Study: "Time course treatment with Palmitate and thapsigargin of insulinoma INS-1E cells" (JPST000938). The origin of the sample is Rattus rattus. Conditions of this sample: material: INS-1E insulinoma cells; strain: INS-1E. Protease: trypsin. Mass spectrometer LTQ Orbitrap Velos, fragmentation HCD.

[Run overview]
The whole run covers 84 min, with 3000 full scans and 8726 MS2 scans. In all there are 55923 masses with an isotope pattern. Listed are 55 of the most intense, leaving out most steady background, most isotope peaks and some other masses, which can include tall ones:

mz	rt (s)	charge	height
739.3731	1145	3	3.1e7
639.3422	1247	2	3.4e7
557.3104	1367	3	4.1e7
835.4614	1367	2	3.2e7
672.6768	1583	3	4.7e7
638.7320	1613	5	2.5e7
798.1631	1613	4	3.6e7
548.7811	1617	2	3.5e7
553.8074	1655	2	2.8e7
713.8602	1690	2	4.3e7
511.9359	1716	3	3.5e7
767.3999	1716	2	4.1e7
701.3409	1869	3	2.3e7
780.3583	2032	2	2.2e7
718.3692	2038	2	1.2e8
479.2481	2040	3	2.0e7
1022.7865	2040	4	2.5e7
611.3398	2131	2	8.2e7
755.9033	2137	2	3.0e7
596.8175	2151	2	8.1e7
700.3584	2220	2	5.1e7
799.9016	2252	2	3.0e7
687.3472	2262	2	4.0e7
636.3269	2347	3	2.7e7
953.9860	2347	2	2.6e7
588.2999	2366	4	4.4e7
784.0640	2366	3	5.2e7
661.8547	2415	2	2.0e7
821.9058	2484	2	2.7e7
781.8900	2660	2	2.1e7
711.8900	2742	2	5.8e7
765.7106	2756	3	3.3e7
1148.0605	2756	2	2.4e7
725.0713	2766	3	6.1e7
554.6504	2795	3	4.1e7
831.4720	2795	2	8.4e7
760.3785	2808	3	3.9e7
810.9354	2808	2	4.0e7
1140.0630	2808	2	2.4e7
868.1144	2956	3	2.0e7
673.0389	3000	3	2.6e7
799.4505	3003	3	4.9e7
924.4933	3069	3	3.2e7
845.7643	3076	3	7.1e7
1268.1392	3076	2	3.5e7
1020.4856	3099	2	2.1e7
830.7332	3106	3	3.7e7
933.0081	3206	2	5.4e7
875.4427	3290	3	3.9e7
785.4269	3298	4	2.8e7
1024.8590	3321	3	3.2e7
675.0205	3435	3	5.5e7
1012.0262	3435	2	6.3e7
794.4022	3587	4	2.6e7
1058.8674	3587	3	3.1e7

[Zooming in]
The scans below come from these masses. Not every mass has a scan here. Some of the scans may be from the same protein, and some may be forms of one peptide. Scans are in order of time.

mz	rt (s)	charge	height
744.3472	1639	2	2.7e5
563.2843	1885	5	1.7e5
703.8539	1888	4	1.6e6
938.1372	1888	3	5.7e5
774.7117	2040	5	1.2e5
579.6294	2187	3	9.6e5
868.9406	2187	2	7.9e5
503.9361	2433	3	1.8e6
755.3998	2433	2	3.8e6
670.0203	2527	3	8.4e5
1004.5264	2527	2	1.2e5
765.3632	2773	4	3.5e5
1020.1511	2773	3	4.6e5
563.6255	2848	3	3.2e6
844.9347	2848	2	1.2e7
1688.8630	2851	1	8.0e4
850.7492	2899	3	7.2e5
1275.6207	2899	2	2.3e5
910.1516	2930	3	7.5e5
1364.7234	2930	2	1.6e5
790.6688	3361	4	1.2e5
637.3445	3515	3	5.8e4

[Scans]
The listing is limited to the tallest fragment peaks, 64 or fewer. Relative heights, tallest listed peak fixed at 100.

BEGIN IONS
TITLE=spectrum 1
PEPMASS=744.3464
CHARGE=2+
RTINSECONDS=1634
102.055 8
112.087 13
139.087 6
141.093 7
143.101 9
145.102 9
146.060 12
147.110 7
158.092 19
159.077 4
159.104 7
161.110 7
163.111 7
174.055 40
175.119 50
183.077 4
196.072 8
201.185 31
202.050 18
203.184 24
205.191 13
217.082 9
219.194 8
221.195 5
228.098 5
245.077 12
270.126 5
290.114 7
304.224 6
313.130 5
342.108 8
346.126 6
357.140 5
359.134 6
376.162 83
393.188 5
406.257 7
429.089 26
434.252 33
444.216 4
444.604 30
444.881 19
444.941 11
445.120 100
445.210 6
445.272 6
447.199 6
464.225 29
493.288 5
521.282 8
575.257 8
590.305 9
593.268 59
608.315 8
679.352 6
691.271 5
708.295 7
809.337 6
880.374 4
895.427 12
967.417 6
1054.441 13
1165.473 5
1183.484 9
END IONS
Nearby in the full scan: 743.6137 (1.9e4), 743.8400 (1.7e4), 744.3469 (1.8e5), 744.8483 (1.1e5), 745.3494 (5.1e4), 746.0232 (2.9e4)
What each peak is: y1 +R at 175.12 | y2 +W[+31.9898] at 393.19 | y3 +A at 464.23 | y4 +E at 593.27 | y5 +D at 708.30 | y6 +T at 809.34 | y7 +A at 880.37 | y8 +S at 967.42 | y9 +S at 1054.44 | b1 +[+304.2054]-E at 434.25 | b2 +S at 521.28 | b3 +S at 608.32 | b4 +A at 679.35 | b6 +TD at 895.43 | y1-17 at 158.09 | y2-17 at 376.16 | y3-17 at 447.20 | y4-18 at 575.26 | y5-17 at 691.27 | b3-18 at 590.31 | a1 at 406.26 | a2 at 493.29 | SA internal at 159.08 | TD internal at 217.08 | DE internal at 245.08 | AW[+31.9898] internal at 290.11 | TDE internal at 346.13 | E immonium at 102.06 | R-17 immonium at 112.09
Call: [+304.2054]-ESSATDEAW[+31.9898]R
Probability correct: 90%

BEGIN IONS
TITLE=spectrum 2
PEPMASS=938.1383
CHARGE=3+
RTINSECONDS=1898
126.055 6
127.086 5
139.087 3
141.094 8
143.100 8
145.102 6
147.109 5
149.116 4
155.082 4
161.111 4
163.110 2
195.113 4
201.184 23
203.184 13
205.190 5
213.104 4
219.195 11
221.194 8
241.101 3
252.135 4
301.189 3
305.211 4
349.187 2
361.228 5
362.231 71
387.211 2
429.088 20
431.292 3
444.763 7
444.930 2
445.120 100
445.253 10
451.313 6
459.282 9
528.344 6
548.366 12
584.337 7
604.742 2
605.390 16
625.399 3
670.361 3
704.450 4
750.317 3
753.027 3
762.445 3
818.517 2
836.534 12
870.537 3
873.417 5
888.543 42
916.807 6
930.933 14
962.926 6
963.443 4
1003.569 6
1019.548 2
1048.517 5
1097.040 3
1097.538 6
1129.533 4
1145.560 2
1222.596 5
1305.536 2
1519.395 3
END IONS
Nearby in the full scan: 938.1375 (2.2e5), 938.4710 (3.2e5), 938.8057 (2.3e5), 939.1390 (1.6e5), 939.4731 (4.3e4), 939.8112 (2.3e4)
What each peak is: y1 +K[+304.2054] at 451.31 | y2 +P at 548.37 | y3 +G at 605.39 | y4 +V at 704.45 | y6 +PS at 888.54 | y6^2+ at 444.76 | y7 +D at 1003.57 | y18^3+ at 753.03 | b1 +[+304.2054]-G at 362.23 | b2 +P at 459.28 | b8 at 1019.55 | b15^2+ at 962.93 | y6-18 at 870.54 | a2 at 431.29 | a3 at 528.34 | precursor-64^3+ at 916.81 | PPG internal at 252.14 | PPPG internal at 349.19 | cleaved tag at 305.21 | b15^2+ isotope at 963.44
Call: [+304.2054]-GPPPPPGDENREM[+15.9949]DDPSVGPK[+304.2054]
Probability correct: 90%

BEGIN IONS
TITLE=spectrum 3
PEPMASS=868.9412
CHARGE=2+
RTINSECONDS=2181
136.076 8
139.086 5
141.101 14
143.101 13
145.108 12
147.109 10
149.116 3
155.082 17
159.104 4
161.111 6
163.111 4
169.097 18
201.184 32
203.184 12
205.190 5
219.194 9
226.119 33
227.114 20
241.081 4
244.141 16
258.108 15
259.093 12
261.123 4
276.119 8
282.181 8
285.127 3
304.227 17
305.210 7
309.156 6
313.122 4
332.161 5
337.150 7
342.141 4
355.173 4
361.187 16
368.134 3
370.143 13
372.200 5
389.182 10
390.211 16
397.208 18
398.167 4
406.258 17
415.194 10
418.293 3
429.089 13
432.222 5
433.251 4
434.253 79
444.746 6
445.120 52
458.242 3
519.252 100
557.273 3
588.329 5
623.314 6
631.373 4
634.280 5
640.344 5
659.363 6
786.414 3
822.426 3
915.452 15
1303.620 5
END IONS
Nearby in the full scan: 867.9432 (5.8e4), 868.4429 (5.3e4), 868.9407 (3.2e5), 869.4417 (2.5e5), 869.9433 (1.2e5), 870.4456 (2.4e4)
What each peak is: y2 +QE at 276.12 | y3 +R at 432.22 | y4 +S at 519.25 | y5 +D at 634.28 | y8 +PAL at 915.45 | y12 at 1303.62 | b1 +[+304.2054]-E at 434.25 | b3 +PG at 588.33 | b4 +A at 659.36 | b5 +Y at 822.43 | y2-18 at 258.11 | y2-17 at 259.09 | y3-17 at 415.19 | b12-18^2+ at 786.41 | a1 at 406.26 | a4 at 631.37 | PGA internal at 226.12 | PAL internal at 282.18 | AYP internal at 332.16 | SRQ internal at 372.20 | PGAY internal at 389.18 | PALD internal at 397.21 | PGAYPA internal at 557.27 | PALDSR internal at 640.34 | Y immonium at 136.08 | cleaved tag at 305.21
Call: [+304.2054]-EPGAYPALDSRQE
Probability correct: 99%

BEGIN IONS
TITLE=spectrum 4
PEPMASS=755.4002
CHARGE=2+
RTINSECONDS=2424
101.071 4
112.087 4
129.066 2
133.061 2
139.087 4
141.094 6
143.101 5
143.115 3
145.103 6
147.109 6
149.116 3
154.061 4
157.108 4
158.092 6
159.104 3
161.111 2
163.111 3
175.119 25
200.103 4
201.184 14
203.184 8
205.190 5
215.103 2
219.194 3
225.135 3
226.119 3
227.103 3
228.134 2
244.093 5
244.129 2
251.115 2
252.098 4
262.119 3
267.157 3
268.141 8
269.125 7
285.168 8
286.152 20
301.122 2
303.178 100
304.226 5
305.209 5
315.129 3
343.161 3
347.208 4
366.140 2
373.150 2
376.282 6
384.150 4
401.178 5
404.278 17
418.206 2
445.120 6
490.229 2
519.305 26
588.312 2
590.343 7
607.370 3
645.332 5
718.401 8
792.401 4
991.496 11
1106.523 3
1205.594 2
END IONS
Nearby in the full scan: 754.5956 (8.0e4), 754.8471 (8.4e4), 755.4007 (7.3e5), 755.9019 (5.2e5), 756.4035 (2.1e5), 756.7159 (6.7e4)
What each peak is: y1 +R at 175.12 | y2 +Q at 303.18 | y3 +D at 418.21 | y5 +GI at 588.31 | y6 +G at 645.33 | y7 +F at 792.40 | y9 +AQ at 991.50 | y10 +D at 1106.52 | b1 +[+304.2054]-V at 404.28 | b2 +D at 519.31 | b3 +A at 590.34 | b4 +Q at 718.40 | y1-18 at 157.11 | y1-17 at 158.09 | y2-18 at 285.17 | y2-17 at 286.15 | y3-17 at 401.18 | a1 at 376.28 | AQ internal at 200.10 | GGI internal at 228.13 | DQ internal at 244.09 | FGG internal at 262.12 | DAQ internal at 315.13 | GGID internal at 343.16 | Q immonium at 101.07 | R-17 immonium at 112.09 | cleaved tag at 305.21
Call: [+304.2054]-VDAQFGGIDQR
Probability correct: 99%

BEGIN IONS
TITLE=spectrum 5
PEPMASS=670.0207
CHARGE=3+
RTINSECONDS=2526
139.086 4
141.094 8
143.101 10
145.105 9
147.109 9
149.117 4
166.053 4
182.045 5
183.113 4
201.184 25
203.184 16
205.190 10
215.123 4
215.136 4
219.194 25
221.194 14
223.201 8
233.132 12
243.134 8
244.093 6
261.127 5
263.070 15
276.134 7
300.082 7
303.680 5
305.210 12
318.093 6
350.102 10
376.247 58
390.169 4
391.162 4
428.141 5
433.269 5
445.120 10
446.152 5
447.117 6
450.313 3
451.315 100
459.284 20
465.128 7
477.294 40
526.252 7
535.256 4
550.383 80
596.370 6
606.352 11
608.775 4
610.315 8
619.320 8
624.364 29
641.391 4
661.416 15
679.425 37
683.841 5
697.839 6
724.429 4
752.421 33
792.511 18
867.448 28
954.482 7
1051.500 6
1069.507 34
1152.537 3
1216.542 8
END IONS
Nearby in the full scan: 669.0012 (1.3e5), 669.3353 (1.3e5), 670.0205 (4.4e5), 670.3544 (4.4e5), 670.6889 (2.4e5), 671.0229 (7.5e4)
What each peak is: y1 +K[+304.2054] at 451.32 | y2 +V at 550.38 | y3 +E at 679.43 | y4 +L at 792.51 | b1 +[+304.2054]-A at 376.25 | b2 +T at 477.29 | b3 +F at 624.36 | b4 +Q at 752.42 | b5 +D at 867.45 | b6 +S at 954.48 | b7 +D at 1069.51 | b8 +M[+15.9949] at 1216.54 | y3-18 at 661.42 | y9-18^2+ at 683.84 | b2-18 at 459.28 | b3-18 at 606.35 | b7-18 at 1051.50 | b8-64 at 1152.54 | a3 at 596.37 | a4 at 724.43 | LE-28 internal at 215.14 | M[+15.9949]L-28 internal at 233.13 | LE internal at 243.13 | QD internal at 244.09 | M[+15.9949]L internal at 261.13 | DM[+15.9949] internal at 263.07 | FQ internal at 276.13 | DSD-18 internal at 300.08 | DSD internal at 318.09 | SDM[+15.9949] internal at 350.10 | M[+15.9949]LE internal at 390.17 | FQD internal at 391.16 | QDSD internal at 446.15 | DSDM[+15.9949] internal at 465.13 | cleaved tag at 305.21
Call: [+304.2054]-ATFQDSDM[+15.9949]LEVK[+304.2054]
Probability correct: 99%

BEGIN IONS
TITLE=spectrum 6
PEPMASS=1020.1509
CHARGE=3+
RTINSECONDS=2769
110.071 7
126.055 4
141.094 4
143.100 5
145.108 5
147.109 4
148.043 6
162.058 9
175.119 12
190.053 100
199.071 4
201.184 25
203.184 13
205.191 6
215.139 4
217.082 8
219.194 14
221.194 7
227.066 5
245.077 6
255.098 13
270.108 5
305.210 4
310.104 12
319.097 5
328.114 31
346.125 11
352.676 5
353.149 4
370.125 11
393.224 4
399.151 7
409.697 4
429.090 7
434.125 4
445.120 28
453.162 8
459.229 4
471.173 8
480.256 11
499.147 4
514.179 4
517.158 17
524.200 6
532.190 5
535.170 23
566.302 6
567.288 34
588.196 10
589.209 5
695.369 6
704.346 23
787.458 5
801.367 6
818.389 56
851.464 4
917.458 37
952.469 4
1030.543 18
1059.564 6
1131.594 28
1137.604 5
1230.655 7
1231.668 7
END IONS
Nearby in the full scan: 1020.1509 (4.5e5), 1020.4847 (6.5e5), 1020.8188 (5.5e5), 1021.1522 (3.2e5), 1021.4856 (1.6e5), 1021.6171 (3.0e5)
What each peak is: y1 +R at 175.12 | y3 +AF at 393.22 | y4 +S at 480.26 | y5 +S at 567.29 | y6 +H at 704.35 | y6^2+ at 352.68 | y7 +N at 818.39 | y7^2+ at 409.70 | y8 +V at 917.46 | y8^2+ at 459.23 | y9 +L at 1030.54 | y10 +T at 1131.59 | y10^2+ at 566.30 | y11 +V at 1230.66 | b1 +[+42.0106]-M[+15.9949] at 190.05 | b2 +E at 319.10 | b3 +D at 434.13 | b4 +T at 535.17 | y7-17 at 801.37 | b2-64 at 255.10 | b3-64 at 370.13 | b4-64 at 471.17 | b4-18 at 517.16 | b5-18 at 588.20 | a1 at 162.06 | DT-18 internal at 199.07 | TL internal at 215.14 | DT internal at 217.08 | ED-18 internal at 227.07 | ED internal at 245.08 | EDT-18 internal at 328.11 | EDT internal at 346.13 | K[+304.2054]M[+15.9949]D internal at 695.37 | H immonium at 110.07 | cleaved tag at 305.21 | b5-18 isotope at 589.21 | y11 isotope at 1231.67
Call: [+42.0106]-M[+15.9949]EDTADGVK[+304.2054]M[+15.9949]DAGEVTLVNHSSAFR
Probability correct: 99%

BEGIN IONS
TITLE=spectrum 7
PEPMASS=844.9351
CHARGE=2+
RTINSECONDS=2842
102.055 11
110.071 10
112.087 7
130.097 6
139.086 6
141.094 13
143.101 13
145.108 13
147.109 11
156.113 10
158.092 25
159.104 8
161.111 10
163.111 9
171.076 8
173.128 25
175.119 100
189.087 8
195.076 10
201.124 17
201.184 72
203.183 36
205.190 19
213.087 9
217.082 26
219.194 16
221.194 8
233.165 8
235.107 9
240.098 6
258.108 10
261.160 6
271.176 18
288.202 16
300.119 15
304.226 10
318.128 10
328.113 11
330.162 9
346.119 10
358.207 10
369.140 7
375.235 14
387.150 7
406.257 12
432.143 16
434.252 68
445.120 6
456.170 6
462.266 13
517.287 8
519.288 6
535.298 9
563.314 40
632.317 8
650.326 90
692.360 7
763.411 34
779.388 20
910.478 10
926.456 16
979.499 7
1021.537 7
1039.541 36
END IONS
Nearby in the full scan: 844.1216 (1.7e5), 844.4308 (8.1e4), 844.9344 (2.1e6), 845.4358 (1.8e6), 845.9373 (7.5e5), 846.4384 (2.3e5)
What each peak is: y1 +R at 175.12 | y2 +I at 288.20 | y3 +S at 375.24 | y4 +S at 462.27 | y5 +T at 563.31 | y6 +E at 692.36 | y7 +S at 779.39 | y8 +F at 926.46 | y9 +L at 1039.54 | b1 +[+304.2054]-E at 434.25 | b2 +T at 535.30 | b3 +D at 650.33 | b4 +L at 763.41 | b5 +F at 910.48 | y1-17 at 158.09 | y2-17 at 271.18 | y3-17 at 358.21 | y9-18 at 1021.54 | b2-18 at 517.29 | b3-18 at 632.32 | b6-18 at 979.50 | a1 at 406.26 | TS-18 internal at 171.08 | SI-28 internal at 173.13 | TS internal at 189.09 | SI internal at 201.12 | TD internal at 217.08 | LF-28 internal at 233.17 | FS internal at 235.11 | LF internal at 261.16 | SET-18 internal at 300.12 | SET internal at 318.13 | TDL internal at 330.16 | E immonium at 102.06 | R-17 immonium at 112.09
Call: [+304.2054]-ETDLFSETSSIR
Probability correct: 99%

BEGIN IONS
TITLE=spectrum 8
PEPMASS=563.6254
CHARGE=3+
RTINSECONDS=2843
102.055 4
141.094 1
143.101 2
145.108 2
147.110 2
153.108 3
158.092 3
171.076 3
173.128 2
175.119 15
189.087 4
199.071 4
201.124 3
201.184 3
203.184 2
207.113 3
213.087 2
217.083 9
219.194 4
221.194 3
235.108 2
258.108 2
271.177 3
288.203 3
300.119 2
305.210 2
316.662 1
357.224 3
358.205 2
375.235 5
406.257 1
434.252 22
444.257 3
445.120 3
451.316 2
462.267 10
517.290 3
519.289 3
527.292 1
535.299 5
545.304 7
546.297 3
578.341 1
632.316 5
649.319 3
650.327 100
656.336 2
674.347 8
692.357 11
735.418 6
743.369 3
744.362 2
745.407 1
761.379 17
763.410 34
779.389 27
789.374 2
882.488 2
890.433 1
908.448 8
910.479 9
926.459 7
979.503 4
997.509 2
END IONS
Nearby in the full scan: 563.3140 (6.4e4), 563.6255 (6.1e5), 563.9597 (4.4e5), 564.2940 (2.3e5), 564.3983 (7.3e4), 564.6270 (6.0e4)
The same neutral mass as scan 7, at another charge and at about the same time. The peaks in common include scan 7's b5, y1, y2, y3, y4, y6, y7 and y8.
What each peak is: y1 +R at 175.12 | y2 +I at 288.20 | y3 +S at 375.24 | y4 +S at 462.27 | y6 +ET at 692.36 | y7 +S at 779.39 | y8 +F at 926.46 | b1 +[+304.2054]-E at 434.25 | b2 +T at 535.30 | b3 +D at 650.33 | b4 +L at 763.41 | b5 +F at 910.48 | b6 +S at 997.51 | y1-17 at 158.09 | y2-17 at 271.18 | y3-18 at 357.22 | y3-17 at 358.21 | y4-18 at 444.26 | y5-18 at 545.30 | y6-18 at 674.35 | y7-18 at 761.38 | y8-18 at 908.45 | b2-18 at 517.29 | b3-18 at 632.32 | b4-18 at 745.41 | b6-18 at 979.50 | a1 at 406.26 | a4 at 735.42 | a5 at 882.49 | TS-18 internal at 171.08 | SI-28 internal at 173.13 | TS internal at 189.09 | TD-18 internal at 199.07 | SI internal at 201.12 | FS-28 internal at 207.11 | TD internal at 217.08 | FS internal at 235.11 | E immonium at 102.06 | cleaved tag at 305.21 | y5-18 isotope at 546.30
Call: [+304.2054]-ETDLFSETSSIR
Probability correct: 99%

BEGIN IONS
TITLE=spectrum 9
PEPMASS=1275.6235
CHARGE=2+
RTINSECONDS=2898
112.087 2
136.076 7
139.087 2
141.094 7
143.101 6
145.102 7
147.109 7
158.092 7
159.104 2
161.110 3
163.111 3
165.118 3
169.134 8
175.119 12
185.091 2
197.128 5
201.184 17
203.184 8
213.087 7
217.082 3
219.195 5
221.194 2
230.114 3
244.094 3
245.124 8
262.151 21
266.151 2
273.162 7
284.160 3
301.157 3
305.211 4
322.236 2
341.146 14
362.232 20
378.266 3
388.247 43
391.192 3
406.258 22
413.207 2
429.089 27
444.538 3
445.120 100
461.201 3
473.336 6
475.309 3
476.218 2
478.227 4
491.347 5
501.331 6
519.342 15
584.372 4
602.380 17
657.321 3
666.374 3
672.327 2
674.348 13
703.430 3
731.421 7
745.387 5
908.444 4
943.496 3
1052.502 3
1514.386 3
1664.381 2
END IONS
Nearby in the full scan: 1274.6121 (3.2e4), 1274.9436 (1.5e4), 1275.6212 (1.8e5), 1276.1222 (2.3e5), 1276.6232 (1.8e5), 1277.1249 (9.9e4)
What each peak is: y1 +R at 175.12 | y2 +S at 262.15 | y3 +E at 391.19 | y4 +S at 478.23 | y6 +PV at 674.35 | y7 +A at 745.39 | y8 +Y at 908.44 | y10 +GS at 1052.50 | b1 +[+304.2054]-T at 406.26 | b2 +L at 519.34 | b3 +M[+15.9949] at 666.37 | y1-17 at 158.09 | y2-17 at 245.12 | y4-17 at 461.20 | y6-17 at 657.32 | b2-18 at 501.33 | b3-64 at 602.38 | b4-64 at 731.42 | b6-64 at 943.50 | a1 at 378.27 | a2 at 491.35 | PVS-18 internal at 266.15 | PVS internal at 284.16 | PDQ internal at 341.15 | PVSE internal at 413.21 | R-17 immonium at 112.09 | Y immonium at 136.08 | cleaved tag at 305.21
Call: [+304.2054]-TLM[+15.9949]EPDQYSLGSYAPVSESR
Probability correct: 99%

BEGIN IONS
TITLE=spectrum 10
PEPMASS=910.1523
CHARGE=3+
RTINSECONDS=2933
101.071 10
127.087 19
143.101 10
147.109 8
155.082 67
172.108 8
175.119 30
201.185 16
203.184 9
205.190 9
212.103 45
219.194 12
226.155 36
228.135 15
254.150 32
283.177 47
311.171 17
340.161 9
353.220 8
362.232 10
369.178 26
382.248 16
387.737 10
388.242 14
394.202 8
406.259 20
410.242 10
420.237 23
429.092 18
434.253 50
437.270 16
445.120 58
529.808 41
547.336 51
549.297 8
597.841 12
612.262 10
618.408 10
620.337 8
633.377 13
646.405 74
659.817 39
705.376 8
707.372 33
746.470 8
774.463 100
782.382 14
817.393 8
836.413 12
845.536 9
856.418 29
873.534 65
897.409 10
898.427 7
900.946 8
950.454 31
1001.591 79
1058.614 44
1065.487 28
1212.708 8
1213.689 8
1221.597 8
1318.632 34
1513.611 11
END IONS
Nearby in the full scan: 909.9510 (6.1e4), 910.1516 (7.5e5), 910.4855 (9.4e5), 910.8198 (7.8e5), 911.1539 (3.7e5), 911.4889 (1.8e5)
What each peak is: y1 +R at 175.12 | y5 at 549.30 | y6 +A at 620.34 | y7 +S at 707.37 | y8 +E at 836.41 | y9 +N at 950.45 | y10 +D at 1065.49 | y12 +GV at 1221.60 | y13 +P at 1318.63 | y13^2+ at 659.82 | b1 +[+304.2054]-E at 434.25 | b2 +L at 547.34 | b3 +V at 646.41 | b4 +Q at 774.46 | b5 +V at 873.53 | b6 +Q at 1001.59 | b7 +G at 1058.61 | b9 +PG at 1212.71 | a1 at 406.26 | a3 at 618.41 | a4 at 746.47 | a5 at 845.54 | GP-28 internal at 127.09 | GP internal at 155.08 | GPG internal at 212.10 | VQ internal at 228.14 | PGV internal at 254.15 | GPGV internal at 311.17 | QGPG internal at 340.16 | PGVV internal at 353.22 | PGVD internal at 369.18 | PGVDNE internal at 612.26 | Q immonium at 101.07
Call: [+304.2054]-ELVQVQGPGVVPGVDNESASSSIR
Probability correct: 99%

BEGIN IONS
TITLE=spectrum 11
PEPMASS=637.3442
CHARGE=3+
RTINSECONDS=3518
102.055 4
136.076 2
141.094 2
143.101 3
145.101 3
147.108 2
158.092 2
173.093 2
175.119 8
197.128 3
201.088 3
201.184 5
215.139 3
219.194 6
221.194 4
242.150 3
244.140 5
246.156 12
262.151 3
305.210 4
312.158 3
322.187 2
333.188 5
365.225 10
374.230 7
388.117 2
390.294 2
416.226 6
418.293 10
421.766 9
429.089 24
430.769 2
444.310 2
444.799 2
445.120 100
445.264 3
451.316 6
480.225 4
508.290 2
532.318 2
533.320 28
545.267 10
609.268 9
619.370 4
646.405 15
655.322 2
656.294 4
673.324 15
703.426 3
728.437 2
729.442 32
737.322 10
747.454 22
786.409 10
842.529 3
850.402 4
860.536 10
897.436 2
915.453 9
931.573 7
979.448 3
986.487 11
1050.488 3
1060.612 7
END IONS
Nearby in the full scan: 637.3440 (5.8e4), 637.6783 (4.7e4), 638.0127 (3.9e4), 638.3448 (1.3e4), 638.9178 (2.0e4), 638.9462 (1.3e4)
What each peak is: y1 +R at 175.12 | y2 +S at 262.15 | y3 +A at 333.19 | y4 +M[+15.9949] at 480.23 | y5 +E at 609.27 | y6 +Q at 737.32 | y7 +L at 850.40 | y8 +E at 979.45 | y9 +A at 1050.49 | b1 +[+304.2054]-L at 418.29 | b2 +D at 533.32 | b3 +L at 646.41 | b4 +T at 747.45 | b5 +L at 860.54 | b6 +A at 931.57 | b7 +E at 1060.61 | y1-17 at 158.09 | y2-18 at 244.14 | y4-64 at 416.23 | y5-64 at 545.27 | y6-64 at 673.32 | y7-64 at 786.41 | y8-64 at 915.45 | y9-64 at 986.49 | b4-18 at 729.44 | b5-18 at 842.53 | a1 at 390.29 | E immonium at 102.06 | cleaved tag at 305.21
Call: [+304.2054]-LDLTLAELQEM[+15.9949]ASR
Probability correct: 99%

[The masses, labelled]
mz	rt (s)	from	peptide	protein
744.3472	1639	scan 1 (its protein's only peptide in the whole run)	[+304.2054]-ESSATDEAW[+31.9898]R	Nup160 (rests on one peptide)
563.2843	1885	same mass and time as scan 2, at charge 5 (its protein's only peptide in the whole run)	[+304.2054]-GPPPPPGDENREM[+15.9949]DDPSVGPK[+304.2054]	Sf3b2 (rests on one peptide)
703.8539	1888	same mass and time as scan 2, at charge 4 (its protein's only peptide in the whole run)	[+304.2054]-GPPPPPGDENREM[+15.9949]DDPSVGPK[+304.2054]	Sf3b2 (rests on one peptide)
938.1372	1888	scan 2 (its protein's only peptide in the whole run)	[+304.2054]-GPPPPPGDENREM[+15.9949]DDPSVGPK[+304.2054]	Sf3b2 (rests on one peptide)
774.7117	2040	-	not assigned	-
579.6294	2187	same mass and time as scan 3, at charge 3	[+304.2054]-EPGAYPALDSRQE	Chgb
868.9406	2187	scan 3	[+304.2054]-EPGAYPALDSRQE	Chgb
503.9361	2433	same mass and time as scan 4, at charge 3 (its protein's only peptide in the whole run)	[+304.2054]-VDAQFGGIDQR	Yars1 (rests on one peptide)
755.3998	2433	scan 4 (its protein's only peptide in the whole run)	[+304.2054]-VDAQFGGIDQR	Yars1 (rests on one peptide)
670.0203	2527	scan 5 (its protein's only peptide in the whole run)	[+304.2054]-ATFQDSDM[+15.9949]LEVK[+304.2054]	Dhodh (rests on one peptide)
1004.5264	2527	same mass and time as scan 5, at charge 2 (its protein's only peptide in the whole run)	[+304.2054]-ATFQDSDM[+15.9949]LEVK[+304.2054]	Dhodh (rests on one peptide)
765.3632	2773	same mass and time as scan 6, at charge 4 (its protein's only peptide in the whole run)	[+42.0106]-M[+15.9949]EDTADGVK[+304.2054]M[+15.9949]DAGEVTLVNHSSAFR	Senp1 (rests on one peptide)
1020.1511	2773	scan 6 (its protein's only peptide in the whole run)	[+42.0106]-M[+15.9949]EDTADGVK[+304.2054]M[+15.9949]DAGEVTLVNHSSAFR	Senp1 (rests on one peptide)
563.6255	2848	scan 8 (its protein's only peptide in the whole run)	[+304.2054]-ETDLFSETSSIR	Elp1 (rests on one peptide)
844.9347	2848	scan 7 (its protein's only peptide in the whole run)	[+304.2054]-ETDLFSETSSIR	Elp1 (rests on one peptide)
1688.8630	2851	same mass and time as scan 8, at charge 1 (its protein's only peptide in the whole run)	[+304.2054]-ETDLFSETSSIR	Elp1 (rests on one peptide)
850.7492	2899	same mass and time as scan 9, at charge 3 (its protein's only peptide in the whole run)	[+304.2054]-TLM[+15.9949]EPDQYSLGSYAPVSESR	Rapgef2 (rests on one peptide)
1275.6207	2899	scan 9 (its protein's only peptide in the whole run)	[+304.2054]-TLM[+15.9949]EPDQYSLGSYAPVSESR	Rapgef2 (rests on one peptide)
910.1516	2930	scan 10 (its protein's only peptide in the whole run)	[+304.2054]-ELVQVQGPGVVPGVDNESASSSIR	Pacc1 (rests on one peptide)
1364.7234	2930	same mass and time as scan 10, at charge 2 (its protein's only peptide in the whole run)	[+304.2054]-ELVQVQGPGVVPGVDNESASSSIR	Pacc1 (rests on one peptide)
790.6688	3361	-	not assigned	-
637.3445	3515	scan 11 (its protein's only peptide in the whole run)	[+304.2054]-LDLTLAELQEM[+15.9949]ASR	Tp53bp2 (rests on one peptide)